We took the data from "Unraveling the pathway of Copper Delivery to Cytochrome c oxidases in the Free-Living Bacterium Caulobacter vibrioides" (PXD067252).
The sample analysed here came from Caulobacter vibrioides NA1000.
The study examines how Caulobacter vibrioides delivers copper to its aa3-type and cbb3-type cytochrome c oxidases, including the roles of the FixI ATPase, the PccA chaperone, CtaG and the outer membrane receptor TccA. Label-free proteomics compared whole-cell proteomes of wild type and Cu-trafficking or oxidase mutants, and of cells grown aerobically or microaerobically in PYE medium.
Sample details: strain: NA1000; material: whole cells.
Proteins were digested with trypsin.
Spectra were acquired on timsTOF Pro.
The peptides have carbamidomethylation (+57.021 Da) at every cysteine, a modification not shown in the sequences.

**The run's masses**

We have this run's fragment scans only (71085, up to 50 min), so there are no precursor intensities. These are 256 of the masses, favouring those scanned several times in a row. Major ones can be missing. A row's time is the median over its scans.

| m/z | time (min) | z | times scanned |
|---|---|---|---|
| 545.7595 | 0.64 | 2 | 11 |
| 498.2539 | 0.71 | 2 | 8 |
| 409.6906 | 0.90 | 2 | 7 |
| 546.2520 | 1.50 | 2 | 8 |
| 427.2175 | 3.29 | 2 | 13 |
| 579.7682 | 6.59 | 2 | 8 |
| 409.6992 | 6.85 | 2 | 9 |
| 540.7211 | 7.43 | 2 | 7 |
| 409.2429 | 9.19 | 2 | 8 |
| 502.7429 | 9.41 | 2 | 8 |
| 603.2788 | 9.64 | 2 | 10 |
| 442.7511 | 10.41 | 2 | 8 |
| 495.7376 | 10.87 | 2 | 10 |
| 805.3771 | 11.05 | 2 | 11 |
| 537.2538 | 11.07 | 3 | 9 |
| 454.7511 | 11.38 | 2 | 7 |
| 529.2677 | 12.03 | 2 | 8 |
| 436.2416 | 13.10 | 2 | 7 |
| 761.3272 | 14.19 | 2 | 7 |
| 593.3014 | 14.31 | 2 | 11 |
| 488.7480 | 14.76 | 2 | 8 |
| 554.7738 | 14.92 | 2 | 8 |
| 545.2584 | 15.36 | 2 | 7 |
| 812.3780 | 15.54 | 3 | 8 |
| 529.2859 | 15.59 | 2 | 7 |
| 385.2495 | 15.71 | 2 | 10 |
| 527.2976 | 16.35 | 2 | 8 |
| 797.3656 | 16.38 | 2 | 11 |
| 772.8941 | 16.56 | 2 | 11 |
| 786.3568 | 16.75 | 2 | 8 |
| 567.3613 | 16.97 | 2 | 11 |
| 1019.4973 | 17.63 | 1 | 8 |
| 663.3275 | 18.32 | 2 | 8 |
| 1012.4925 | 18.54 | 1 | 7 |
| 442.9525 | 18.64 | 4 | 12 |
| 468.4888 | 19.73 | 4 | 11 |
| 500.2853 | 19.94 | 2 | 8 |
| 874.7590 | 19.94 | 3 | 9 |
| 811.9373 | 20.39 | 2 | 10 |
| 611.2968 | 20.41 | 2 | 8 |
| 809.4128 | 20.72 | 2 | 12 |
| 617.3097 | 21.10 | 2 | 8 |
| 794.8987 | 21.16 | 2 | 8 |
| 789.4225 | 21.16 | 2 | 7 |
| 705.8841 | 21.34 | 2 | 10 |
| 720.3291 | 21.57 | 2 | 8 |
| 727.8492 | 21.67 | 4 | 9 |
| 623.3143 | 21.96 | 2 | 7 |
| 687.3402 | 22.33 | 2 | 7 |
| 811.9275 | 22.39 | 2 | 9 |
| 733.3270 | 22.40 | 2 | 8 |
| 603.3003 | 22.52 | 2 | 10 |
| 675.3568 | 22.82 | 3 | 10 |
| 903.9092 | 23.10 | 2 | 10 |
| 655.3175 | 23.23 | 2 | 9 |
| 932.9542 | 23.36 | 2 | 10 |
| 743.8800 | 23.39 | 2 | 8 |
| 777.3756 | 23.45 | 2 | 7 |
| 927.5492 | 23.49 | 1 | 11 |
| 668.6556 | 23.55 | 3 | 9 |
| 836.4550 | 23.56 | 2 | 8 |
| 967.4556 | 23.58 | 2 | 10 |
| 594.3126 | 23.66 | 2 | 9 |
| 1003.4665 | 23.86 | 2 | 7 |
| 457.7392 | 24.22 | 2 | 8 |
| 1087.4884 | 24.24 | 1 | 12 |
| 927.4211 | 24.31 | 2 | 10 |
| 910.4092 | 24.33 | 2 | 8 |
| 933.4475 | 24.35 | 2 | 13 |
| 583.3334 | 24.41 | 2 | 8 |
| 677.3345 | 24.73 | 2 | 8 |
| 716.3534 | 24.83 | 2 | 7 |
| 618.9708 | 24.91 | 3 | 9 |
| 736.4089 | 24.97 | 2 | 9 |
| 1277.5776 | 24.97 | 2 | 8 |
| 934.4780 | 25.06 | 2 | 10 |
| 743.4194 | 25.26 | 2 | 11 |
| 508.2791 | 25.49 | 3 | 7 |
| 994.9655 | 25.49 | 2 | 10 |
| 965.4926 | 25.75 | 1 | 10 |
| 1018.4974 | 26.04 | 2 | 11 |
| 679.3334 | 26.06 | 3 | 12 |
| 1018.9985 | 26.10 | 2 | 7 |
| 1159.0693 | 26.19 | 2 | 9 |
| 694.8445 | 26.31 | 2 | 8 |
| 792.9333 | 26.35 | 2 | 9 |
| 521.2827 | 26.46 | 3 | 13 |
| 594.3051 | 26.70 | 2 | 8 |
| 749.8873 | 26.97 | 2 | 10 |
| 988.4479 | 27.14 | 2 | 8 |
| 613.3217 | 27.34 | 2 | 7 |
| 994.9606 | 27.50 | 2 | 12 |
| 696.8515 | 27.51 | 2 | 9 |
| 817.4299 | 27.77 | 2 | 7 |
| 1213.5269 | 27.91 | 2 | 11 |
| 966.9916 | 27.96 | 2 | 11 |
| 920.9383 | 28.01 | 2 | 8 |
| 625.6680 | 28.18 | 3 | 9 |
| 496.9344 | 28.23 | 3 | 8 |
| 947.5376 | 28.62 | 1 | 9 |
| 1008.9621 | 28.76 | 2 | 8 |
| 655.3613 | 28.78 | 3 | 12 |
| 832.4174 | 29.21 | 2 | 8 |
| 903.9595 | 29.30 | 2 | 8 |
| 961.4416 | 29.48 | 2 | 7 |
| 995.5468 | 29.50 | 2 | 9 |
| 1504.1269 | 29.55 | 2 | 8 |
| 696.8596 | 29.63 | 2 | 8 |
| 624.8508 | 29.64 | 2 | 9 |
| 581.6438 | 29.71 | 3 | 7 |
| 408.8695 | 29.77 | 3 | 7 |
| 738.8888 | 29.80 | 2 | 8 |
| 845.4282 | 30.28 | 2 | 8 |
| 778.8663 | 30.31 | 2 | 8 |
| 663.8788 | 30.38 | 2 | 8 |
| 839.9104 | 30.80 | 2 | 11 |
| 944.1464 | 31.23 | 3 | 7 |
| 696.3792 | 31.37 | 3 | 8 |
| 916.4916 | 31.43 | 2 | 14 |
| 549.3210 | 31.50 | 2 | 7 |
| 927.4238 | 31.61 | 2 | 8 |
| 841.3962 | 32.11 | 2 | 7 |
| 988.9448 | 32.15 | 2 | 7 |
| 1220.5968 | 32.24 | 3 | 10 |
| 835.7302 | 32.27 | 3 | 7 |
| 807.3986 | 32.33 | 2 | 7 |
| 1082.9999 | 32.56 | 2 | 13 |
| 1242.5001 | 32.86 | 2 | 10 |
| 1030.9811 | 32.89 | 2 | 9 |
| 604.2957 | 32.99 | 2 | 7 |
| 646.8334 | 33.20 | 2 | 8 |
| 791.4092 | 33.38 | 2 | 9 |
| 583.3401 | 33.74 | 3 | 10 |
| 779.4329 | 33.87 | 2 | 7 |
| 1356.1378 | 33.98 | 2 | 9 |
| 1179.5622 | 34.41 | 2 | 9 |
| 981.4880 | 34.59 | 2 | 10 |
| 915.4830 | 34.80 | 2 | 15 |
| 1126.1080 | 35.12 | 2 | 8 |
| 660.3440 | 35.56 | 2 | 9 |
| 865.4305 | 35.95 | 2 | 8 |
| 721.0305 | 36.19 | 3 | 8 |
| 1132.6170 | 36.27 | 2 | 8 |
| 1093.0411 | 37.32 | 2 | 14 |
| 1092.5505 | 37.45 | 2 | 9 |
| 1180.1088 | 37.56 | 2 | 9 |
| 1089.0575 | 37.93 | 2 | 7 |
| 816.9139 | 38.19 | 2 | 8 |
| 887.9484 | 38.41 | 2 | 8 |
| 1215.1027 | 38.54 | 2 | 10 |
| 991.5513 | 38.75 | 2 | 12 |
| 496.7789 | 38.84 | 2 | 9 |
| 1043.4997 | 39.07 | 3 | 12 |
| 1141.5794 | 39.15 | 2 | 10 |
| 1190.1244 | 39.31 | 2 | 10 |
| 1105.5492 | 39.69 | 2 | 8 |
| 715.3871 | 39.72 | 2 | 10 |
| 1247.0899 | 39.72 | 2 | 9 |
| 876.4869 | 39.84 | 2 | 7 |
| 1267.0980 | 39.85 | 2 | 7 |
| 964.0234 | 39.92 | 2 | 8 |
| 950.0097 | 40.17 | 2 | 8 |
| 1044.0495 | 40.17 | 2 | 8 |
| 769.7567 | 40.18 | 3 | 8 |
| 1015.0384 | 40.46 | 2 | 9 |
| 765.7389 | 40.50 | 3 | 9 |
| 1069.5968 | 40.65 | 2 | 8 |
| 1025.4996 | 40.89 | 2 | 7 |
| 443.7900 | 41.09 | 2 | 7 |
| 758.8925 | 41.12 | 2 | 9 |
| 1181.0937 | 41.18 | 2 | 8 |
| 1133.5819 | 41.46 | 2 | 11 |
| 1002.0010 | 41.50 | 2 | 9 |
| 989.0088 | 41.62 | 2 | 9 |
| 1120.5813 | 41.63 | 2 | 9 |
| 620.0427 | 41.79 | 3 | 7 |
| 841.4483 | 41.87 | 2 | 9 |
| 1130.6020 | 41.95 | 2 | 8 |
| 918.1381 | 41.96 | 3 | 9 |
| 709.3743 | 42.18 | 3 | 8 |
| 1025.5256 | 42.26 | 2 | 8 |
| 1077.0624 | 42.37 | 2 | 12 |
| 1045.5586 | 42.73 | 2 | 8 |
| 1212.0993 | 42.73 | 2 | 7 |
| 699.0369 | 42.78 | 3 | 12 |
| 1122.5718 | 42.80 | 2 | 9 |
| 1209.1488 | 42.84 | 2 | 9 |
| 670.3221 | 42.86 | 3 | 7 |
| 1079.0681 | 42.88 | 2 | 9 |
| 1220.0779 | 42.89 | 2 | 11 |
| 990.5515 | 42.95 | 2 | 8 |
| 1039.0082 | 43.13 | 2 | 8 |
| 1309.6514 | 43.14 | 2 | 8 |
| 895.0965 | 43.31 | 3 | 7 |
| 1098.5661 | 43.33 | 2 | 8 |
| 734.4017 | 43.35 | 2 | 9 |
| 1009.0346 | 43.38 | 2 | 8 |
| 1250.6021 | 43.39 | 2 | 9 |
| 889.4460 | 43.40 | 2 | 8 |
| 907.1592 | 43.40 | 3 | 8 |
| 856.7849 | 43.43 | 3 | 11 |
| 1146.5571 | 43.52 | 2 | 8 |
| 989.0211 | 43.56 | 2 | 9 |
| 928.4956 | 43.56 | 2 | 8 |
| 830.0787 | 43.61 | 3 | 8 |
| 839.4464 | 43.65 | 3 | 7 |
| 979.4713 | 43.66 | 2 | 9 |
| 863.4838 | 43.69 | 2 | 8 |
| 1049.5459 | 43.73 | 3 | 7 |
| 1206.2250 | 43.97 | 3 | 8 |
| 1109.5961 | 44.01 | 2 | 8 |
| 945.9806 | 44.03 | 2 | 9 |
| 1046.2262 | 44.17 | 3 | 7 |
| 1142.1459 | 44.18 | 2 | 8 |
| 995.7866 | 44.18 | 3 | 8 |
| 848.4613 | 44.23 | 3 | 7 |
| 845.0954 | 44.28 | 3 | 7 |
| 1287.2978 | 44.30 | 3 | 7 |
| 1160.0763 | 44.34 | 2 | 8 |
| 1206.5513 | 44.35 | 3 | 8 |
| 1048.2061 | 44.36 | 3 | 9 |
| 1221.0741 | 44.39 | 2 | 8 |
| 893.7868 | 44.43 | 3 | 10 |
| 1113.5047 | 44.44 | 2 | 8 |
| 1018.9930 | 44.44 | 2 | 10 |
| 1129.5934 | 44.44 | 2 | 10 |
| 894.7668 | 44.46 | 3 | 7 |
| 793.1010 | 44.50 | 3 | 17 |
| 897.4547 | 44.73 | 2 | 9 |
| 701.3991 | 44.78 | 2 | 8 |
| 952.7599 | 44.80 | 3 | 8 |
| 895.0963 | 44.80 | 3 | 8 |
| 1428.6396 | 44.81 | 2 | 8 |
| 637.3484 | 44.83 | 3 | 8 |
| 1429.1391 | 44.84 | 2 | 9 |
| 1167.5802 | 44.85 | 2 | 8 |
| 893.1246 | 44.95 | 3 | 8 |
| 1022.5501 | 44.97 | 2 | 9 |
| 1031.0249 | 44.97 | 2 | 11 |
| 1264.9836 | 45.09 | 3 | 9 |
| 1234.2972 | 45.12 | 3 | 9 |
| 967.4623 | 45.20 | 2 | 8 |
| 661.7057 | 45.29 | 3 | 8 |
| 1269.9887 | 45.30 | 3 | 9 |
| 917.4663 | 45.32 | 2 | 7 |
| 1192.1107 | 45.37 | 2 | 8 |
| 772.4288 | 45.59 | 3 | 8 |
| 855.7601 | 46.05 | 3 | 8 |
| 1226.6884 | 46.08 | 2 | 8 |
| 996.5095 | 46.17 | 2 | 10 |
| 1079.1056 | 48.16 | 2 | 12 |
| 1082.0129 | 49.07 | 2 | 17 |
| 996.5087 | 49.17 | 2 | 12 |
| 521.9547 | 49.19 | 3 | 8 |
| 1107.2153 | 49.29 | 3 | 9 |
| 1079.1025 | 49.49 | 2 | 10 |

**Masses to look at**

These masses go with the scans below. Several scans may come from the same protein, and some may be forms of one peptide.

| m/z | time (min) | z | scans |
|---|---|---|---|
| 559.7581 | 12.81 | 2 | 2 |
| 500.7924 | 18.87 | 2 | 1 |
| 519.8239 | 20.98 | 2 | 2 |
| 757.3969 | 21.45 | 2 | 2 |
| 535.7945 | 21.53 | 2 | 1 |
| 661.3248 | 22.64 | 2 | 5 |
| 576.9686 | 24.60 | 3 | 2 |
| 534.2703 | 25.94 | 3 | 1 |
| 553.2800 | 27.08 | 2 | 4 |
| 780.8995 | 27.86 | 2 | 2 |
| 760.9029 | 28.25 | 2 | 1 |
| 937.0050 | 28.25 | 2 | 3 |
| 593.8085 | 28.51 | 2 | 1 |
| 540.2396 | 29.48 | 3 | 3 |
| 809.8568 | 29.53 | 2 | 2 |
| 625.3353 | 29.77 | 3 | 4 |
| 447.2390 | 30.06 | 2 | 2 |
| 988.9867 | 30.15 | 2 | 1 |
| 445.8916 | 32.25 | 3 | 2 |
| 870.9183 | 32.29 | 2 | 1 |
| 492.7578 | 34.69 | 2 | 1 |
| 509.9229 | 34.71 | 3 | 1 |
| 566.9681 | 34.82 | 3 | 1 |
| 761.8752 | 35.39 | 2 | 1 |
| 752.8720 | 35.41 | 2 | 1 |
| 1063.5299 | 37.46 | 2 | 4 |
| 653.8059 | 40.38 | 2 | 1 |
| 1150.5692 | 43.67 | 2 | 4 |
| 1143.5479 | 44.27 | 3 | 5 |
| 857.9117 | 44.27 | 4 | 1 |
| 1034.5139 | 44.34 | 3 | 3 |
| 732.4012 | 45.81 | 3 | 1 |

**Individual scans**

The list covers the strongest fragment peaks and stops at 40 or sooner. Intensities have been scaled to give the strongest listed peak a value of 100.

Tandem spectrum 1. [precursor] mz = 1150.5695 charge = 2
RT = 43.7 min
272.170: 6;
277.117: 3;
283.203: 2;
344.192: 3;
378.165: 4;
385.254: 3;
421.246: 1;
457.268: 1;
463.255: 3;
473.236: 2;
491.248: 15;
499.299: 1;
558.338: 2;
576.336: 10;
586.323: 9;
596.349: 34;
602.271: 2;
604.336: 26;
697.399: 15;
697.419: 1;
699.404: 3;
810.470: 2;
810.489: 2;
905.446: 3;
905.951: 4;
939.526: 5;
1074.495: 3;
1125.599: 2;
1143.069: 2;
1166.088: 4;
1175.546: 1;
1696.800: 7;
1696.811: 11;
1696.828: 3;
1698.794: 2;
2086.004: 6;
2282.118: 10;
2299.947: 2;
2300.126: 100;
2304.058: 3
Matched peaks: y2 = 272.170; y3 = 385.254; y4 = 499.299; y5 = 596.349; y6 = 697.399; y7 = 810.489; y8 = 939.526; y10 = 1125.599; y15 = 1696.800; y16++ = 905.446; y18 = 2086.004; b4 = 491.248; b5 = 604.336; b9 = 1074.495; b10 = 1175.546; b3-H2O = 344.192; b4-H2O = 473.236; b5-H2O = 586.323; a4 = 463.255; a5 = 576.336; precursor = 2300.126; int. FE = 277.117; int. TFE = 378.165; y16++ isotope = 905.951
Peptide call: LTFELPDEETADELTPNLPR, 99%
Protein: Flagellar FliL protein (fliL, B8GXB6)

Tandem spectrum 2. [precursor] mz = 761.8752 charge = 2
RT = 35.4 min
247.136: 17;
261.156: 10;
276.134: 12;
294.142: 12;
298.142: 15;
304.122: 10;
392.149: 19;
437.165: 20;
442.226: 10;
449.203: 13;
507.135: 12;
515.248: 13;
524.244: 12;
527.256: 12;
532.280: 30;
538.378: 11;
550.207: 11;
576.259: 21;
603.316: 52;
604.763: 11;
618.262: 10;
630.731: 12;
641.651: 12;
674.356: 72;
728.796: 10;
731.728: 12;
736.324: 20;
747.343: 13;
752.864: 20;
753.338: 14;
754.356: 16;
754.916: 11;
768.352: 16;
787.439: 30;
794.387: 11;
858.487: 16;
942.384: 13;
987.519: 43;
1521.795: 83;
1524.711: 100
Matched peaks: y5 = 532.280; y6 = 603.316; y7 = 674.356; y8 = 787.439; y9 = 858.487; y10 = 987.519; b7 = 736.324; y5-NH3 = 515.248; precursor-H2O++ = 752.864; int. SSFD = 437.165
Peptide call: VSSFDEALAAANATR, 90%
Protein: N-succinylglutamate 5-semialdehyde dehydrogenase 2 (astD2, Q9A7W2)

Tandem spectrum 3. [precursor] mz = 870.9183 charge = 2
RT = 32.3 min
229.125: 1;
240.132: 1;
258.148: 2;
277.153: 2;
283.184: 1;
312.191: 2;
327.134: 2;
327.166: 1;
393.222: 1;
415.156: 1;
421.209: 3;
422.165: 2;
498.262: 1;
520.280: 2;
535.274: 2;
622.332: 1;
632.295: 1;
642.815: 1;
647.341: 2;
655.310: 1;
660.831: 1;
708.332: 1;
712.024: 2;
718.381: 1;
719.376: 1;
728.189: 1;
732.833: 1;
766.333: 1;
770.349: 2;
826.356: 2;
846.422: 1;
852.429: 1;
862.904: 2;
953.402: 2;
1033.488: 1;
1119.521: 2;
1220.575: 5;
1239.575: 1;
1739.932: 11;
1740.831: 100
Matched peaks: y7 = 647.341; y8 = 718.381; y9 = 846.422; y12 = 1119.521; y13 = 1220.575; b3 = 258.148; b4 = 421.209; b5 = 520.280; b3-H2O = 240.132
Peptide call: SGLYVTSDAQAAAAAESK as its M+1 isotope, 55%; SGLYVTSDAQ[+0.9840]AAAAAESK, 30%; another sequence or form, 15%
Either deamidation, or the instrument picked a heavier isotope.
Protein: Peptide methionine sulfoxide reductase MsrA 1 (msrA1, Q9A9I6), if the peptide is right

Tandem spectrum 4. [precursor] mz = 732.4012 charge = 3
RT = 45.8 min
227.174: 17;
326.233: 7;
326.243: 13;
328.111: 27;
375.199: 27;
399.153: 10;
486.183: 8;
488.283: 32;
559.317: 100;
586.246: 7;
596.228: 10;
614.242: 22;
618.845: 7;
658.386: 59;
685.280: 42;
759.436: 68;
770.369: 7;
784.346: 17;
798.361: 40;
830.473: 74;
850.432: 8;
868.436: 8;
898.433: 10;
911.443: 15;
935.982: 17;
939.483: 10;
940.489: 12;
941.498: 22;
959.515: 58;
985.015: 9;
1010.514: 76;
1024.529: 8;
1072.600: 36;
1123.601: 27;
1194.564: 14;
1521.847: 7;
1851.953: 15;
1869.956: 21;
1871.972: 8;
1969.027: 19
Matched peaks: y3 = 375.199; y4 = 488.283; y5 = 559.317; y6 = 658.386; y7 = 759.436; y8 = 830.473; y9 = 959.515; y10 = 1072.600; y19 = 1869.956; y20 = 1969.027; y20++ = 985.015; b2 = 227.174; b3 = 326.243; b9 = 868.436; b10 = 939.483; b11 = 1010.514; b12 = 1123.601; y9-H2O = 941.498; y19-H2O = 1851.953; b9-H2O = 850.432; int. PDDA = 399.153; int. PDDAS = 486.183; b10 isotope = 940.489
Peptide call: LIVPDDASGAAIIEATVALAER, 99%
Protein: N-succinylglutamate 5-semialdehyde dehydrogenase 2 (astD2, Q9A7W2)

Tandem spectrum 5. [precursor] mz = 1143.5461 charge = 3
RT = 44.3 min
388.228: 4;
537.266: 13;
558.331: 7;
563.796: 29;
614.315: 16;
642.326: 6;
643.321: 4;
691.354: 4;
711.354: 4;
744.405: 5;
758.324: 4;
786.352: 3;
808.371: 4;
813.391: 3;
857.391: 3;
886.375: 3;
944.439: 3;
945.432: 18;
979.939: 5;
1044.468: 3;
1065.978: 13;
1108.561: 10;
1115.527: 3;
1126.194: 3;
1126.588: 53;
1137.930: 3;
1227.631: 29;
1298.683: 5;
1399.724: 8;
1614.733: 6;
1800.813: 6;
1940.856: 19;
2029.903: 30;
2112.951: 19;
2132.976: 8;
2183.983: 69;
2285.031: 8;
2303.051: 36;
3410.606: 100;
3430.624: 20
Matched peaks: y4 = 388.228; y6 = 558.331; y8 = 744.405; y12 = 1126.588; y12++ = 563.796; y13 = 1227.631; y13++ = 614.315; y14 = 1298.683; y15 = 1399.724; b8 = 642.326; b11 = 945.432; b18 = 1614.733; b19 = 1800.813; b22 = 2029.903; b25 = 2303.051; y12-H2O = 1108.561; y15-H2O++ = 691.354; b9-H2O = 711.354; b21-H2O = 1940.856; b23-H2O = 2112.951; b24-H2O = 2183.983; b25-H2O = 2285.031
Peptide call: AGQGAGLSSTDPATGEDVWSAATATPADVADAVAAAR, 90%
Protein: N-succinylglutamate 5-semialdehyde dehydrogenase 2 (astD2, Q9A7W2)

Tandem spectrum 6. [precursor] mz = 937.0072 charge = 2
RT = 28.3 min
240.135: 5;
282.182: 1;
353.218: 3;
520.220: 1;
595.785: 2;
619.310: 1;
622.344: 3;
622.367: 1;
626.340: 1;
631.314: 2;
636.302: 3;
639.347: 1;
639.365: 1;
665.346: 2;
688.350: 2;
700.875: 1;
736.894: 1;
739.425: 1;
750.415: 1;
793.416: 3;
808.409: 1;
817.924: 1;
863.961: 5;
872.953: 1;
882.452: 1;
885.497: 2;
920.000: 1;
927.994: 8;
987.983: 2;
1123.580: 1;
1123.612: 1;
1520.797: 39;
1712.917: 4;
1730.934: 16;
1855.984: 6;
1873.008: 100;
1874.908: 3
Matched peaks: y6 = 639.365; y8 = 885.497; y10 = 1123.612; y11++ = 626.340; y14 = 1520.797; y16 = 1730.934; b3 = 240.135; b4 = 353.218; b7 = 622.367; b8 = 750.415; b17++ = 863.961; y16-H2O = 1712.917; precursor-H2O++ = 927.994; precursor = 1873.008; int. API = 282.182
Peptide call: AAPIPTAQTHFVNGHALK, 90%
Protein: Peptide methionine sulfoxide reductase MsrA 1 (msrA1, Q9A9I6)

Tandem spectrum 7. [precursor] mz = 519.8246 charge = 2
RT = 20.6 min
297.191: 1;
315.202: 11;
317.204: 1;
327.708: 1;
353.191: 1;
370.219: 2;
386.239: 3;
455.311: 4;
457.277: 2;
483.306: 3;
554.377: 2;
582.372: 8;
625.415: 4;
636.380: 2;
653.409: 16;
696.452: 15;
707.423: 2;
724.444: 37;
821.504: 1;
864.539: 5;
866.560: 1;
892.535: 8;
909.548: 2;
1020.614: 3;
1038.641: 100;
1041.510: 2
Matched peaks: y3 = 315.202; y4 = 386.239; y5 = 457.277; b3 = 370.219; b4 = 483.306; b5 = 582.372; b6 = 653.409; b7 = 724.444; b8 = 821.504; b9 = 892.535; y3-H2O = 297.191; b3-NH3 = 353.191; b6-NH3 = 636.380; b7-NH3 = 707.423; a4 = 455.311; a5 = 554.377; a6 = 625.415; a7 = 696.452; a9 = 864.539; precursor = 1038.641
Peptide call: RVNLVAAPAK, 99%
Protein: Flagellar FliL protein (fliL, B8GXB6)

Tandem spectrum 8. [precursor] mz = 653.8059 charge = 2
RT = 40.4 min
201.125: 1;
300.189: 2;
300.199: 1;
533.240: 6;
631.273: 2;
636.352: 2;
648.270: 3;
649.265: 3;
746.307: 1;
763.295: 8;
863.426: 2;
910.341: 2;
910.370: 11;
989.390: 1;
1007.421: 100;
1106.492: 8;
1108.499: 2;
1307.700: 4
Matched peaks: y4 = 533.240; y5 = 648.270; y6 = 763.295; y7 = 910.370; y8 = 1007.421; y9 = 1106.492; b2 = 201.125; b3 = 300.189; int. PFDDRD = 746.307
Peptide call: SLVPFDDRDGW, 99%
Protein: Branched-chain-amino-acid aminotransferase (ilvE, A0A0H3CB77)

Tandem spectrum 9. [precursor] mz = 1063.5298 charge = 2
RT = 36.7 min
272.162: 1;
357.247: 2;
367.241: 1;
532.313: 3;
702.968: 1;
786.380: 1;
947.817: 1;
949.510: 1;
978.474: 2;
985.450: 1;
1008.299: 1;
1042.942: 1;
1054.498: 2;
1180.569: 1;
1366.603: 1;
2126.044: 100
Matched peaks: y8 = 949.510; y10 = 1180.569; y17++ = 978.474; b3 = 272.162; b5 = 532.313; b4-H2O = 367.241; precursor = 2126.044
Peptide call: VATLFIDADACPVKDEAYK, 90%
Protein: UPF0178 protein CCNA_01273 (CCNA_01273, B8H4A1)

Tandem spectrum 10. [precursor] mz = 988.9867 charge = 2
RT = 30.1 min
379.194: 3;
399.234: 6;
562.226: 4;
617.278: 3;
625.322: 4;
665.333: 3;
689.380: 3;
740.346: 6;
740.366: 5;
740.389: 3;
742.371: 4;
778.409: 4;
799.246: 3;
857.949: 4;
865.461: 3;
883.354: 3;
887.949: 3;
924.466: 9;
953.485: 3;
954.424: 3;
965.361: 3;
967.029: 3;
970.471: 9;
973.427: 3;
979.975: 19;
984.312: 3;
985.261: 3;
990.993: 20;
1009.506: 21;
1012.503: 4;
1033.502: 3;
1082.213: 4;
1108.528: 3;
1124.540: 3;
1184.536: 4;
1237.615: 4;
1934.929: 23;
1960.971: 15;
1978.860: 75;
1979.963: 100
Matched peaks: y7 = 865.461; y9 = 1009.506; y10 = 1124.540; y11 = 1237.615; y16++ = 924.466; b3 = 399.234; b5 = 625.322; b6 = 740.366; precursor-H2O++ = 979.975
Peptide call: ELRPEDLN[+0.9840]GSQGTYQLR, 90%
Protein: Flagellar FliL protein (fliL, B8GXB6)

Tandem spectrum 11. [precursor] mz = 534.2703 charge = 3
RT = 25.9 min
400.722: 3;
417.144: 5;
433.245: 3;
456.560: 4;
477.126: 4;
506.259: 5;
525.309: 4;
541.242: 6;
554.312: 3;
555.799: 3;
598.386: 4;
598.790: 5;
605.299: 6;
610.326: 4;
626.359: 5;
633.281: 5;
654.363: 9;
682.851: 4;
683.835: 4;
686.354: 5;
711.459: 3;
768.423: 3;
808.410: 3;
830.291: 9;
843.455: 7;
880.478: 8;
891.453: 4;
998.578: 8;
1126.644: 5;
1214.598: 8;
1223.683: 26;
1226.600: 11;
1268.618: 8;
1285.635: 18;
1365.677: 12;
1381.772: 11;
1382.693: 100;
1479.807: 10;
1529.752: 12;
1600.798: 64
Matched peaks: y5 = 686.354; y9 = 1214.598; y10 = 1285.635; y11 = 1382.693; y12 = 1529.752; y9-H2O++ = 598.790; y10-NH3 = 1268.618; y11-NH3 = 1365.677; y11-H2O++ = 682.851; precursor = 1600.798; int. PAWAD = 541.242
Peptide call: AFPAWADRPREER, 90%
Protein: N-succinylglutamate 5-semialdehyde dehydrogenase 2 (astD2, Q9A7W2)

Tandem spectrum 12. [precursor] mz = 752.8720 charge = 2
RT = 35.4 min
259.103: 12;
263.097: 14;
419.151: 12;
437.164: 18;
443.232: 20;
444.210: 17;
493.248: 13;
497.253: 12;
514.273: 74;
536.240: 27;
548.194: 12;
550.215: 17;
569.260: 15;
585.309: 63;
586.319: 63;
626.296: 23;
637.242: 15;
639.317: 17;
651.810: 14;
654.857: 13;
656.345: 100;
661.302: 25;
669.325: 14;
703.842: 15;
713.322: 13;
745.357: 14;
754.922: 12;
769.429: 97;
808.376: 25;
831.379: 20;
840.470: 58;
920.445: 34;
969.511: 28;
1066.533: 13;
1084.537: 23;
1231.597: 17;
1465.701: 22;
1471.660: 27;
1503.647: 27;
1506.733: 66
Against scan 2, this peptide measures about 18.01 Da lighter. Moved by the same mass: scan 2's y5 to 514.273, y6 to 585.309, y7 to 656.345, y8 to 769.429, y9 to 840.470.
Matched peaks: y4 = 443.232; y5 = 514.273; y6 = 585.309; y7 = 656.345; y8 = 769.429; y9 = 840.470; y10 = 969.511; y11 = 1084.537; y12 = 1231.597; b5 = 536.240; b9 = 920.445; y5-NH3 = 497.253; y7-NH3 = 639.317; y11-H2O = 1066.533; b8-H2O = 831.379; int. SSFD = 437.164
Peptide call: VSSFDEALAAANAT[-18.0106]R, 85%; another sequence or form, 15%
Protein: N-succinylglutamate 5-semialdehyde dehydrogenase 2 (astD2, Q9A7W2)

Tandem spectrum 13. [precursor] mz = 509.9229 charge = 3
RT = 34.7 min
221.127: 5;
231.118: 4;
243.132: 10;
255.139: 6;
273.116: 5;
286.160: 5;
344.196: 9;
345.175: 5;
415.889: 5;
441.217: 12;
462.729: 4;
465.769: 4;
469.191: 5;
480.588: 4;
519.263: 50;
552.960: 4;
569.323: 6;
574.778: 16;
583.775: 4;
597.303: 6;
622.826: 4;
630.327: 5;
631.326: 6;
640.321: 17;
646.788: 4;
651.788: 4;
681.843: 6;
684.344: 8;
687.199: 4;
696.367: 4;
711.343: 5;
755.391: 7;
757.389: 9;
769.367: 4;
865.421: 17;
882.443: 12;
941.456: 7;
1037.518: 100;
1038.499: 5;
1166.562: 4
Matched peaks: y3 = 441.217; y4 = 569.323; y5 = 684.344; y6 = 755.391; y9 = 1037.518; y9++ = 519.263; y10 = 1166.562; y10++ = 583.775; y11++ = 640.321; y7-H2O = 865.421; y10-H2O++ = 574.778; y11-H2O++ = 631.326; y12-H2O++ = 681.843; b3-H2O = 344.196; a2 = 221.127; int. PGQADK = 597.303
Peptide call: FTLEPGQADKWVH, 99%
Protein: DUF3052 domain-containing protein (CCNA_02657, A0A0H3CB58)

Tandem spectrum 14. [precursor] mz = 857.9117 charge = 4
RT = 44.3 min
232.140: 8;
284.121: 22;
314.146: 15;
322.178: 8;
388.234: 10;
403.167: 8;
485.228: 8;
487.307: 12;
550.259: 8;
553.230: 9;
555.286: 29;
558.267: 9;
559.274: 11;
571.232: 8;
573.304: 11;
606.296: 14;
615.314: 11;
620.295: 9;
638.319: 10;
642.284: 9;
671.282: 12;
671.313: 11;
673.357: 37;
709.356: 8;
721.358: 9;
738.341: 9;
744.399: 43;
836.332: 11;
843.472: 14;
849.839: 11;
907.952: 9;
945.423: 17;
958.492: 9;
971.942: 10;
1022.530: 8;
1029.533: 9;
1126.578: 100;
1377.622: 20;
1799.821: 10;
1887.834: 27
Same neutral mass as scan 5, at another charge and at about the same time. The peaks in common include that scan's b11, y4, y8 and y12.
Matched peaks: y4 = 388.234; y5 = 487.307; y7 = 673.357; y8 = 744.399; y9 = 843.472; y10 = 958.492; y11 = 1029.533; y12 = 1126.578; y19++ = 907.952; b4 = 314.146; b7 = 555.286; b11 = 945.423; b20 = 1887.834; int. DPA = 284.121; int. PATGED = 571.232
Peptide call: AGQGAGLSSTDPATGEDVWSAATATPADVADAVAAAR, 90%
Protein: N-succinylglutamate 5-semialdehyde dehydrogenase 2 (astD2, Q9A7W2)

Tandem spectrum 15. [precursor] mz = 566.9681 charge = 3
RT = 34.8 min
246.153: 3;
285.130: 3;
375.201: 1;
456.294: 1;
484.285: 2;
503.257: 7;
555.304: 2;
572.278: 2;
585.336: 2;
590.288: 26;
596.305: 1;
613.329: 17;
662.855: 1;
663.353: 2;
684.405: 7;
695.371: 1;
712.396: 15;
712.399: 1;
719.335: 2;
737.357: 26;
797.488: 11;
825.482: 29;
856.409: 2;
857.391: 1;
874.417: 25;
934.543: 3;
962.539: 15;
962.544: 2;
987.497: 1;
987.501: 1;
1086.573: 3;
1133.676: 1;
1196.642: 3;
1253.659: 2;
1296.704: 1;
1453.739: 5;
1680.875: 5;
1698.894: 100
Matched peaks: y2 = 246.153; y3 = 375.201; y5 = 503.257; y6 = 590.288; y7 = 737.357; y8 = 874.417; y9 = 987.501; y10 = 1086.573; b4 = 484.285; b5 = 613.329; b6 = 712.399; b7 = 825.482; b8 = 962.544; b9++ = 555.304; b10 = 1196.642; b11 = 1253.659; b12++ = 662.855; b13 = 1453.739; y6-H2O = 572.278; y8-H2O = 856.409; y8-NH3 = 857.391; b5-NH3 = 596.305; b6-NH3 = 695.371; a4 = 456.294; a5 = 585.336; a6 = 684.405; a7 = 797.488; a8 = 934.543; precursor = 1698.894; b12++ isotope = 663.353
Peptide call: RDVIEVLHFSGAEAR, 99%
Protein: Cell division protein FtsX (ftsX, A0A0H3C8Q6)

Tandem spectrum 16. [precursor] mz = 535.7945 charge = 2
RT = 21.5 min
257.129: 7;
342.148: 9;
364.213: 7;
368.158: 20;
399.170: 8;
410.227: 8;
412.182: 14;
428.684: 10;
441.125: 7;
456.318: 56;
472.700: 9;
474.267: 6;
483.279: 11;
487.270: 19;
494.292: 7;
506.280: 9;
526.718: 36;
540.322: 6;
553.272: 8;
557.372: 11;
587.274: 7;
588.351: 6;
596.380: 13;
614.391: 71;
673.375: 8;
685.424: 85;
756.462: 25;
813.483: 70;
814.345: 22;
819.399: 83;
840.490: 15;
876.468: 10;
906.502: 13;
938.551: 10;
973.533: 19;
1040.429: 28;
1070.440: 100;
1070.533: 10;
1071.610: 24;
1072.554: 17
Matched peaks: y4 = 456.318; y6 = 614.391; y7 = 685.424; y8 = 756.462; y9 = 813.483; y6-H2O = 596.380; b5-H2O = 368.158
Peptide call: GAEGAAGTPVIK, 99%
Protein: Flagellar FliL protein (fliL, B8GXB6)

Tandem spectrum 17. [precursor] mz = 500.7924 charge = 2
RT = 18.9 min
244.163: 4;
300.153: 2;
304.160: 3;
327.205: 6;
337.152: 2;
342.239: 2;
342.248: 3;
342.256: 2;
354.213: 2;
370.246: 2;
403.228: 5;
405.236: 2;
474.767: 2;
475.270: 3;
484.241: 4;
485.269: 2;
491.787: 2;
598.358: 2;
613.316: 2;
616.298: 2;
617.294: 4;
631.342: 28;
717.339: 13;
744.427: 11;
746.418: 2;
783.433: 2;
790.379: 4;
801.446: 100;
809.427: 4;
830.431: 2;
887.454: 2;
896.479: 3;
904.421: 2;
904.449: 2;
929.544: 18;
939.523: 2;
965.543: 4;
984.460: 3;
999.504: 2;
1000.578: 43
Matched peaks: y2 = 304.160; y3 = 403.228; y5 = 631.342; y6 = 744.427; y7 = 801.446; y8 = 929.544; b4 = 370.246; b6 = 598.358; y4-NH3 = 485.269; y7-H2O = 783.433; a4 = 342.248; precursor-H2O++ = 491.787; precursor = 1000.578
Peptide call: AKGIEVVER, 99%
Protein: Branched-chain-amino-acid aminotransferase (ilvE, A0A0H3CB77)

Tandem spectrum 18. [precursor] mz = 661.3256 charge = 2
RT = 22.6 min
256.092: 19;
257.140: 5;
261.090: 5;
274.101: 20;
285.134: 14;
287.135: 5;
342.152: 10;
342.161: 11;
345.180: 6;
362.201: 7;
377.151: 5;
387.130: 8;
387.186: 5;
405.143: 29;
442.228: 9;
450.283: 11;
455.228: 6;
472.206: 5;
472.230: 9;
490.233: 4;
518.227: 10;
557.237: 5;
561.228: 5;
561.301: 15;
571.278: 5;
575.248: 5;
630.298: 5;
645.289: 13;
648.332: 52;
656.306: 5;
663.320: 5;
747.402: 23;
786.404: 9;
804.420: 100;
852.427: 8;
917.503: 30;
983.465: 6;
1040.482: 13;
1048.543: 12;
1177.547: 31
Matched peaks: y3 = 362.201; y5 = 561.301; y6 = 648.332; y7 = 747.402; y8 = 804.420; y9 = 917.503; y10 = 1048.543; b3 = 274.101; b4 = 405.143; b5 = 518.227; b6 = 575.248; y3-NH3 = 345.180; y8-H2O = 786.404; b3-H2O = 256.092; b4-H2O = 387.130; b6-H2O = 557.237; b7-H2O = 656.306; a4 = 377.151; a5 = 490.233; int. EM = 261.090; int. SAQ = 287.135
Peptide call: GSEMIGVSAQQSK, 99%
Protein: Branched-chain-amino-acid aminotransferase (ilvE, A0A0H3CB77)

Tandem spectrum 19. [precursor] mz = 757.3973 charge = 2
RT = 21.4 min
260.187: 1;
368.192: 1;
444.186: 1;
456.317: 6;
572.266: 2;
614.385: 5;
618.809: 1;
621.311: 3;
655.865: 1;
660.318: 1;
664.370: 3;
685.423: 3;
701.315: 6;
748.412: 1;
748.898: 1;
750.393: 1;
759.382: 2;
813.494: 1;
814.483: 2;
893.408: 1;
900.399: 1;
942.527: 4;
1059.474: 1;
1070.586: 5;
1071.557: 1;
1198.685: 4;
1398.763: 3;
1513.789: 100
Relative to scan 16, this peptide measures about 443.21 Da heavier. The peaks in common include scan 16's y4, y6, y7 and y9.
Matched peaks: y4 = 456.317; y6 = 614.385; y7 = 685.423; y9 = 813.494; y10 = 942.527; y12 = 1070.586; y13 = 1198.685; y14++ = 664.370; y15 = 1398.763; b6 = 572.266; b7 = 701.315; b10 = 900.399; precursor-NH3++ = 748.898; precursor = 1513.789
Peptide call: DAEKGAEGAAGTPVIK, 90%; EGEKGAEGAAGTPVIK, 10%
The evidence is split between these peptides.
Protein: Flagellar FliL protein (fliL, B8GXB6)

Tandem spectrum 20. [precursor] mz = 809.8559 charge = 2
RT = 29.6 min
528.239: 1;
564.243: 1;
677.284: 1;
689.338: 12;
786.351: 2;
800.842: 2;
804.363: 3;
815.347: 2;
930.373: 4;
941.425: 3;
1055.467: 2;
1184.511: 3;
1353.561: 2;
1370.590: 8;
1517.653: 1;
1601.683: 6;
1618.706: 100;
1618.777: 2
Matched peaks: y6 = 689.338; y7 = 804.363; y8 = 941.425; y9 = 1055.467; y9++ = 528.239; y10 = 1184.511; y11 = 1370.590; y12 = 1517.653; b4 = 564.243; b6 = 815.347; b7 = 930.373; y7-H2O = 786.351; y11-NH3 = 1353.561; y11-NH3++ = 677.284; precursor = 1618.706
Peptide call: TFWENHDPTQGMR, 99%
Protein: Peptide methionine sulfoxide reductase MsrA 1 (msrA1, Q9A9I6)

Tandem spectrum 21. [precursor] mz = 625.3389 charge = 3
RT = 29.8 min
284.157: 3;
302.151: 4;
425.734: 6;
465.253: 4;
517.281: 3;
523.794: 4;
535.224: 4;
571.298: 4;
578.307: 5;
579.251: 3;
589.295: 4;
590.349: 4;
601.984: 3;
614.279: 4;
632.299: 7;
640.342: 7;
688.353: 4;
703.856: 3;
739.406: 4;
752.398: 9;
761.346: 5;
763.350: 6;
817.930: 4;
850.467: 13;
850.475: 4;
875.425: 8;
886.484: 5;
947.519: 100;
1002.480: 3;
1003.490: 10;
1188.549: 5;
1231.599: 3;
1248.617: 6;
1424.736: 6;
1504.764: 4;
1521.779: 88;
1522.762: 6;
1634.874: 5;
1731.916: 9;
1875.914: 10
Against scan 6, the neutral mass is about 1.00 Da heavier. Moved by the same mass: scan 6's y8 to 886.484, y14 to 1521.779, y16 to 1731.916.
Matched peaks: y6 = 640.342; y7 = 739.406; y8 = 886.484; y13 = 1424.736; y14 = 1521.779; y15 = 1634.874; y15++ = 817.930; y16 = 1731.916; b14++ = 703.856; y14-NH3 = 1504.764; y14-H2O++ = 752.398
Peptide call: AAPIPTAQTHFVN[+0.9840]GHALK, 80%; another sequence or form, 20%
Protein: Peptide methionine sulfoxide reductase MsrA 1 (msrA1, Q9A9I6), if the peptide is right

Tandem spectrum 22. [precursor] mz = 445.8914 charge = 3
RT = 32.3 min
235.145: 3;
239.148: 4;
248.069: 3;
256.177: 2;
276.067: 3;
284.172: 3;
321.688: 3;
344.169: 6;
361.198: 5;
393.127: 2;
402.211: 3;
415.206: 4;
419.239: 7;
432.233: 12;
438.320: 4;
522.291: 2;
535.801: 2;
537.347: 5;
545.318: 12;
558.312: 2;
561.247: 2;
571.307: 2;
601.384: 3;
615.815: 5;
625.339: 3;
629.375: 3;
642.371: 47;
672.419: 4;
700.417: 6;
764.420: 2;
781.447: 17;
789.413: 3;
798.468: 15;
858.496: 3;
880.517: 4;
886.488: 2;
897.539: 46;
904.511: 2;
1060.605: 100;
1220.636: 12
Matched peaks: y2 = 361.198; y3 = 432.233; y4 = 545.318; y5 = 642.371; y5++ = 321.688; y6 = 798.468; y7 = 897.539; y8 = 1060.605; y9 = 1220.636; b2 = 276.067; y2-NH3 = 344.169; y3-NH3 = 415.206; y5-NH3 = 625.339; y6-NH3 = 781.447; y7-NH3 = 880.517; y8-NH3++ = 522.291; a2 = 248.069; int. VR = 256.177; int. YVR = 419.239
Peptide call: DCYVRPIAWR, 99%
Protein: Branched-chain-amino-acid aminotransferase (ilvE, A0A0H3CB77)

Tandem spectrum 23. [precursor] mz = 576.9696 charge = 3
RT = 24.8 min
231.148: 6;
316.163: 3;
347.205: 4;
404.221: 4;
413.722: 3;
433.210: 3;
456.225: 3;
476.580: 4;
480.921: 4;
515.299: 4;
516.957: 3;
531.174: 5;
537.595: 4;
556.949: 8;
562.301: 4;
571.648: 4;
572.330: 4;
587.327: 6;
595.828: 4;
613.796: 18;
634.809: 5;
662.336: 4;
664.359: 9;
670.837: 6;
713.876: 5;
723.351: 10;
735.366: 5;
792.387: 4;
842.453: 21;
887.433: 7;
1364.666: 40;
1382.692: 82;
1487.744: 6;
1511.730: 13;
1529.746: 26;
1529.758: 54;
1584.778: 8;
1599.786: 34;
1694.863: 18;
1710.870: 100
Matched peaks: y3 = 433.210; y6 = 842.453; y11 = 1382.692; y12 = 1529.758; b3 = 347.205; b5 = 515.299; b8 = 887.433; y10-NH3++ = 634.809; y11-H2O = 1364.666; y12-H2O = 1511.730; y13-NH3++ = 792.387; int. AFP = 316.163
Peptide call: KAFPAWADRPREER, 90%
Protein: N-succinylglutamate 5-semialdehyde dehydrogenase 2 (astD2, Q9A7W2)

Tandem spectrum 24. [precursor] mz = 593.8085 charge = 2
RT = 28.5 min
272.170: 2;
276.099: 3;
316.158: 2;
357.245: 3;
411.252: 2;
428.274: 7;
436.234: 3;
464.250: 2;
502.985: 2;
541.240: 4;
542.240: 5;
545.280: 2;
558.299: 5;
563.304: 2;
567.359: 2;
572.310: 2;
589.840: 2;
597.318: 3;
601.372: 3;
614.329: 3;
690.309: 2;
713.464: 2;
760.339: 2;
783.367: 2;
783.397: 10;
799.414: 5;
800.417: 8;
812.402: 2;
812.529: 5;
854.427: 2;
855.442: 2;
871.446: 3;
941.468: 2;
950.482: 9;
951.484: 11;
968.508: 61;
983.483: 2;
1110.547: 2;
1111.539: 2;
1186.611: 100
Compared with scan 11, the neutral mass is about 414.19 Da lighter. Shifted by that mass: that scan's y5 to 272.170 (y2 here), y9 to 800.417 (y6 here), y10 to 871.446 (y7 here), y11 to 968.508 (y8 here).
Matched peaks: y2 = 272.170; y3 = 428.274; y5 = 614.329; y6 = 800.417; y7 = 871.446; y7++ = 436.234; y8 = 968.508; y9++ = 558.299; y3-NH3 = 411.252; y5-NH3 = 597.318; y6-NH3 = 783.397; y7-NH3 = 854.427; y8-H2O = 950.482; y8-NH3 = 951.484; precursor = 1186.611; int. PAWAD = 541.240
Peptide call: AFPAWADRPR, 99%
Protein: N-succinylglutamate 5-semialdehyde dehydrogenase 2 (astD2, Q9A7W2)

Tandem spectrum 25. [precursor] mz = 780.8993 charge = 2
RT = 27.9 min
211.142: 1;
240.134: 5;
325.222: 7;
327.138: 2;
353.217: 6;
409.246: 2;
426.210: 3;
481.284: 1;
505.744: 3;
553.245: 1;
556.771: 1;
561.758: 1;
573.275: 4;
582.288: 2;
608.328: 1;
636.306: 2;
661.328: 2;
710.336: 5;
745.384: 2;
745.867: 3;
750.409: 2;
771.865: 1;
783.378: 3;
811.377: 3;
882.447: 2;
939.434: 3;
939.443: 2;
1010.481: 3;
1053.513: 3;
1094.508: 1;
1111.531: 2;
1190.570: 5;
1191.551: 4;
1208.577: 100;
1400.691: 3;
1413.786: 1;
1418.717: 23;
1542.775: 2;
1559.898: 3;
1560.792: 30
Compared with scan 6, the neutral mass is about 312.22 Da lighter. The peaks in common include that scan's b3, b4 and b8. Moved by the same mass: that scan's y8 to 573.275 (y5 here), y10 to 811.377 (y7 here), y14 to 1208.577 (y11 here), y16 to 1418.717 (y13 here).
Matched peaks: y3 = 327.138; y4 = 426.210; y5 = 573.275; y6 = 710.336; y7 = 811.377; y8 = 939.443; y9 = 1010.481; y9++ = 505.744; y10 = 1111.531; y11 = 1208.577; y12++ = 661.328; y13 = 1418.717; y14++ = 745.384; b3 = 240.134; b4 = 353.217; b8 = 750.409; y10-NH3 = 1094.508; y11-H2O = 1190.570; y11-NH3 = 1191.551; y13-H2O = 1400.691; a4 = 325.222; precursor = 1560.792; int. PI = 211.142; int. PIPT = 409.246; int. PTAQTH = 636.306
Peptide call: AAPIPTAQTHFVNGH, 99%
Protein: Peptide methionine sulfoxide reductase MsrA 1 (msrA1, Q9A9I6)

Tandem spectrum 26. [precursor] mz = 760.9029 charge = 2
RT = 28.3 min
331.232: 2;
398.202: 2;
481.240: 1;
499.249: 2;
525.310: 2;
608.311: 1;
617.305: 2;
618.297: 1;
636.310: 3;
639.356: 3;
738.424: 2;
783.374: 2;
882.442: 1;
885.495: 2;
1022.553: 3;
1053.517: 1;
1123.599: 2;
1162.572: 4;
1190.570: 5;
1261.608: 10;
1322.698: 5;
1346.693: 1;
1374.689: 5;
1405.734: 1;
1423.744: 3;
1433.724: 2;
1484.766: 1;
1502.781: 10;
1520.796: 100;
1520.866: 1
Against scan 6, the neutral mass is about 352.21 Da lighter. The peaks in common include that scan's y6, y8 and y10. Shifted by that mass: scan 6's b8 to 398.202 (b4 here).
Matched peaks: y3 = 331.232; y5 = 525.310; y6 = 639.356; y7 = 738.424; y8 = 885.495; y9 = 1022.553; y10 = 1123.599; y12 = 1322.698; y13 = 1423.744; b4 = 398.202; b5 = 499.249; b6 = 636.310; b7 = 783.374; b8 = 882.442; b10 = 1053.517; b11 = 1190.570; b12 = 1261.608; b13 = 1374.689; y13-H2O = 1405.734; b5-H2O = 481.240; b6-H2O = 618.297; a6 = 608.311; a11 = 1162.572; a13 = 1346.693; precursor = 1520.796
Peptide call: PTAQTHFVNGHALK, 99%
Protein: Peptide methionine sulfoxide reductase MsrA 1 (msrA1, Q9A9I6)

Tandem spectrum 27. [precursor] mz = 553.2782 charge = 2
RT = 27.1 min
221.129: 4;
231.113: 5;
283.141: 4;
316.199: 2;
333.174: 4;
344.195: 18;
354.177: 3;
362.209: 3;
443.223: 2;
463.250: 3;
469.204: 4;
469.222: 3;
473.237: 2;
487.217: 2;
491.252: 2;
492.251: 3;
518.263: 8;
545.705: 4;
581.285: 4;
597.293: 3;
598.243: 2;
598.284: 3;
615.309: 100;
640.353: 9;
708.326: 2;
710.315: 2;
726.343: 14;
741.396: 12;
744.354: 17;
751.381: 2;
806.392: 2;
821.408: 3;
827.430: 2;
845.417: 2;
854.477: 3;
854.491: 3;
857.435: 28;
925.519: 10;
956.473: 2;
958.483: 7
Matched peaks: y3 = 333.174; y5 = 518.263; y6 = 615.309; y7 = 744.354; y8 = 857.435; y9 = 958.483; b3 = 362.209; b4 = 491.252; y4-H2O = 443.223; y6-H2O = 597.293; y6-NH3 = 598.284; y7-H2O = 726.343; b2-H2O = 231.113; b3-H2O = 344.195; b4-H2O = 473.237; a2 = 221.129; int. PGQ = 283.141; int. PGQA = 354.177; int. PGQAD = 469.204
Peptide call: FTLEPGQADK, 99%
Protein: DUF3052 domain-containing protein (CCNA_02657, A0A0H3CB58)

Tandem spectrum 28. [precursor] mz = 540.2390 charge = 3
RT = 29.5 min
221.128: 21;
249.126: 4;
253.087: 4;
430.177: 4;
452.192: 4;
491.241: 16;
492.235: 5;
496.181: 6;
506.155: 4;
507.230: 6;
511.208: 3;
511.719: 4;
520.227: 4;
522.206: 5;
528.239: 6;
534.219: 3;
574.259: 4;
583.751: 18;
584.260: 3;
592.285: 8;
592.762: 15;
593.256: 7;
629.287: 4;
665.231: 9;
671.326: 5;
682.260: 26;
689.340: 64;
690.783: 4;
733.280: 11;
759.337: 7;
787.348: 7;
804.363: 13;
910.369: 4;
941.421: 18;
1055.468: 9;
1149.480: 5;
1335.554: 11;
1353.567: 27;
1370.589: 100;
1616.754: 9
Same neutral mass as scan 20, in a different charge state and at about the same time. The peaks in common include that scan's y6, y7, y8, y9, y9++ and y11.
Matched peaks: y4 = 491.241; y5 = 592.285; y6 = 689.340; y7 = 804.363; y8 = 941.421; y9 = 1055.468; y9++ = 528.239; y10++ = 592.762; y11 = 1370.589; y12++ = 759.337; b2 = 249.126; y6-H2O = 671.326; y7-NH3 = 787.348; y10-H2O++ = 583.751; y11-NH3 = 1353.567; a2 = 221.128; int. ENHD = 496.181
Peptide call: TFWENHDPTQGMR, 99%
Protein: Peptide methionine sulfoxide reductase MsrA 1 (msrA1, Q9A9I6)

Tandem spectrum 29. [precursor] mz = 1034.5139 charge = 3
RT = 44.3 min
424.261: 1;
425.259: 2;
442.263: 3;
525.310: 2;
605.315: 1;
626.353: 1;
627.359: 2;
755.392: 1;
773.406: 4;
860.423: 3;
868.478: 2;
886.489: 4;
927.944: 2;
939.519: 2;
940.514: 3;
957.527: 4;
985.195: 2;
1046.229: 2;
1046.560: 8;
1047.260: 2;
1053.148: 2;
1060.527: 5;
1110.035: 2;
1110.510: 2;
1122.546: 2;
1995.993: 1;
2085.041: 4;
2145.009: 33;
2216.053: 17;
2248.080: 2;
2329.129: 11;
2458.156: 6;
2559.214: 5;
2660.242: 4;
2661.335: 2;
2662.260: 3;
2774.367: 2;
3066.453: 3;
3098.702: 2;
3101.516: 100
Matched peaks: y18 = 2145.009; y19 = 2216.053; y20 = 2329.129; y21 = 2458.156; y22 = 2559.214; y23 = 2660.242; b5 = 442.263; b8 = 773.406; b9 = 886.489; b10 = 957.527; b5-H2O = 424.261; b6-H2O = 525.310; b7-H2O = 626.353; b8-H2O = 755.392; b9-H2O = 868.478; b10-H2O = 939.519; precursor = 3101.516
Peptide call: GLGTITTEIAPAGPFYFAEDYHQQYLAK, 60%; another sequence or form, 40%
Protein: Peptide methionine sulfoxide reductase MsrA 1 (msrA1, Q9A9I6), if the peptide is right

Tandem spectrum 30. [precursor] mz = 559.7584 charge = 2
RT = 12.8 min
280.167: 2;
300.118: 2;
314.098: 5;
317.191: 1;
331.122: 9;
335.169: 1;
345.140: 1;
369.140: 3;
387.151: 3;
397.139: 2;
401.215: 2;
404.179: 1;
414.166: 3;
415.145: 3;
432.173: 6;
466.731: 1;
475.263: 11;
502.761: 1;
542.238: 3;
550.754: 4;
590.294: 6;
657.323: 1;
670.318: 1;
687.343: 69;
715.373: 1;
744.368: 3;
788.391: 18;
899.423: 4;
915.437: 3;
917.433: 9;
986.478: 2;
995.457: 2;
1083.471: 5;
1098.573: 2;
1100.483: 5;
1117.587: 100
Matched peaks: y3 = 317.191; y5 = 475.263; y6 = 590.294; y7 = 687.343; y8 = 788.391; y9 = 917.433; b3 = 331.122; b4 = 432.173; y7-NH3 = 670.318; y7-H2O++ = 335.169; y9-H2O = 899.423; b3-NH3 = 314.098; b4-H2O = 414.166; b4-NH3 = 415.145; a4 = 404.179; precursor-H2O++ = 550.754; int. PDS = 300.118; int. NET = 345.140
Peptide call: SNETPDSAAAR, 99%
Protein: Cell division protein FtsX (ftsX, A0A0H3C8Q6)

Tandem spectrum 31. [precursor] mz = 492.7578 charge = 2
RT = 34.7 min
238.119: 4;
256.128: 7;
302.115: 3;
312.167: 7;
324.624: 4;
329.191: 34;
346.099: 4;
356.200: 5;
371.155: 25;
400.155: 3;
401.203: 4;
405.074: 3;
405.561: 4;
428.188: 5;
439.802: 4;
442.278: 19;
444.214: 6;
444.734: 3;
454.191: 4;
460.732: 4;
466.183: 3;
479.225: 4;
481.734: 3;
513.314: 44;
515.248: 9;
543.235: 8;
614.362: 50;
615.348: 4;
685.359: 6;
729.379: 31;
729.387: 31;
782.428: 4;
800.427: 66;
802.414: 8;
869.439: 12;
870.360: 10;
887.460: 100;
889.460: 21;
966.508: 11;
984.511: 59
Matched peaks: y3 = 329.191; y4 = 442.278; y5 = 513.314; y6 = 614.362; y7 = 729.387; y8 = 800.427; y9 = 887.460; b3 = 256.128; b4 = 371.155; b6 = 543.235; y3-NH3 = 312.167; y9-H2O = 869.439; b3-H2O = 238.119; b5-H2O = 454.191; a6 = 515.248; precursor = 984.511; int. DTAL = 401.203
Peptide call: PSADTALPGR, 99%
Protein: Peptide methionine sulfoxide reductase MsrA 1 (msrA1, Q9A9I6)

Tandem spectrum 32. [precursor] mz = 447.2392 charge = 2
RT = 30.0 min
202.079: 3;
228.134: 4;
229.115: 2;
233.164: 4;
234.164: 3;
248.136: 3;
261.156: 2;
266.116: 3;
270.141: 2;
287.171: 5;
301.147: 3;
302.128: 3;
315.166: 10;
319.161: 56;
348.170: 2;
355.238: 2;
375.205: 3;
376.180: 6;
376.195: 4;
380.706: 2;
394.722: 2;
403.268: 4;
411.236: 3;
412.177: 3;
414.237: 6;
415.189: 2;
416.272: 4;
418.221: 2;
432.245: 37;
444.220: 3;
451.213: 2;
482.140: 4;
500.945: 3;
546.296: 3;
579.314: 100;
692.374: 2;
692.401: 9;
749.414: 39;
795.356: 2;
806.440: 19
Matched peaks: y3 = 319.161; y4 = 432.245; y5 = 579.314; y6 = 692.401; y7 = 749.414; y8 = 806.440; b3 = 202.079; b4 = 315.166; y3-H2O = 301.147; y4-H2O = 414.237; y8-H2O++ = 394.722; b5-H2O = 444.220; a4 = 287.171; int. GGL = 228.134; int. GGLF = 375.205
Peptide call: SGGLFIDGK, 99%
Protein: N-succinylglutamate 5-semialdehyde dehydrogenase 2 (astD2, Q9A7W2)

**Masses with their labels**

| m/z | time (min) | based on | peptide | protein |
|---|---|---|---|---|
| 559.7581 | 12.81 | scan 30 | SNETPDSAAAR | ftsX |
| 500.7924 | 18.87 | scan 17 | AKGIEVVER | ilvE |
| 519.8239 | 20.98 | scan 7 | RVNLVAAPAK | fliL |
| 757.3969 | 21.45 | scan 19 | DAEKGAEGAAGTPVIK | fliL |
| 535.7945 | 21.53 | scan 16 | GAEGAAGTPVIK | fliL |
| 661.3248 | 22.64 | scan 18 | GSEMIGVSAQQSK | ilvE |
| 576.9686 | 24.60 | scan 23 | KAFPAWADRPREER | astD2 |
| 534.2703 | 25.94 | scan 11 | AFPAWADRPREER | astD2 |
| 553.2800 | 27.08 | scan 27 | FTLEPGQADK | DUF3052 domain-containing protein (A0A0H3CB58) |
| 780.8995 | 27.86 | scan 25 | AAPIPTAQTHFVNGH | msrA1 |
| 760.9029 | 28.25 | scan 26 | PTAQTHFVNGHALK | msrA1 |
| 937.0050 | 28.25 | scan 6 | AAPIPTAQTHFVNGHALK | msrA1 |
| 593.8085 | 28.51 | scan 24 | AFPAWADRPR | astD2 |
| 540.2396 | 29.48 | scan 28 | TFWENHDPTQGMR | msrA1 |
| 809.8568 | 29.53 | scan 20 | TFWENHDPTQGMR | msrA1 |
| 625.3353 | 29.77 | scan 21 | AAPIPTAQTHFVN[+0.9840]GHALK (uncertain) | msrA1, if the peptide is right |
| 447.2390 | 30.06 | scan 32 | SGGLFIDGK | astD2 |
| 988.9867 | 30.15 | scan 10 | ELRPEDLN[+0.9840]GSQGTYQLR | fliL |
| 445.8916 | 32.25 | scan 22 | DCYVRPIAWR | ilvE |
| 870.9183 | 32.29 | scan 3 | SGLYVTSDAQAAAAAESK as its M+1 isotope (uncertain) | msrA1, if the peptide is right |
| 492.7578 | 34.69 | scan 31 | PSADTALPGR | msrA1 |
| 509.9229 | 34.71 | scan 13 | FTLEPGQADKWVH | DUF3052 domain-containing protein (A0A0H3CB58) |
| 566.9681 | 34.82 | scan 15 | RDVIEVLHFSGAEAR | ftsX |
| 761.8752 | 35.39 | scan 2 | VSSFDEALAAANATR | astD2 |
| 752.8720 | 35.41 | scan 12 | VSSFDEALAAANAT[-18.0106]R | astD2 |
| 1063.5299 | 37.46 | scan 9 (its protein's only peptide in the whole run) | VATLFIDADACPVKDEAYK | CCNA_01273 (rests on one peptide) |
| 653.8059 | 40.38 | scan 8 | SLVPFDDRDGW | ilvE |
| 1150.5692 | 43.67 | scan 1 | LTFELPDEETADELTPNLPR | fliL |
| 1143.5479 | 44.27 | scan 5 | AGQGAGLSSTDPATGEDVWSAATATPADVADAVAAAR | astD2 |
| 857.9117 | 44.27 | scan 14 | AGQGAGLSSTDPATGEDVWSAATATPADVADAVAAAR | astD2 |
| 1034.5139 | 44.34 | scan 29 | GLGTITTEIAPAGPFYFAEDYHQQYLAK (uncertain) | msrA1, if the peptide is right |
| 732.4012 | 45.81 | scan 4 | LIVPDDASGAAIIEATVALAER | astD2 |

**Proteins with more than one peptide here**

- Scans 1, 7, 10, 16 and 19: 5 peptides of Flagellar FliL protein (fliL, B8GXB6). These scans cover residues 85-100, 132-151, 162-178 and 184-193 of its 205 residues.
- Scans 2, 4, 5, 11, 12, 14, 23, 24 and 32: 7 peptides of N-succinylglutamate 5-semialdehyde dehydrogenase 2 (astD2, Q9A7W2). These scans cover residues 2-10, 13-63, 285-306 and 385-399 of its 485 residues.
- Scans 6, 20, 25, 26, 28 and 31: 5 peptides of Peptide methionine sulfoxide reductase MsrA 1 (msrA1, Q9A9I6). These scans cover residues 11-38 and 116-128 of its 217 residues. Scans 3, 21 and 29 may belong here too.
- Scans 8, 17, 18 and 22: 4 peptides of Branched-chain-amino-acid aminotransferase (ilvE, A0A0H3CB77). These scans cover residues 2-12, 94-116 and 230-238 of its 296 residues.
- Scans 13 and 27: 2 peptides of DUF3052 domain-containing protein (CCNA_02657, A0A0H3CB58). These scans cover residues 61-73 of its 198 residues.
- Scans 15 and 30: 2 peptides of Cell division protein FtsX (ftsX, A0A0H3C8Q6). These scans cover residues 70-80 and 201-215 of its 297 residues.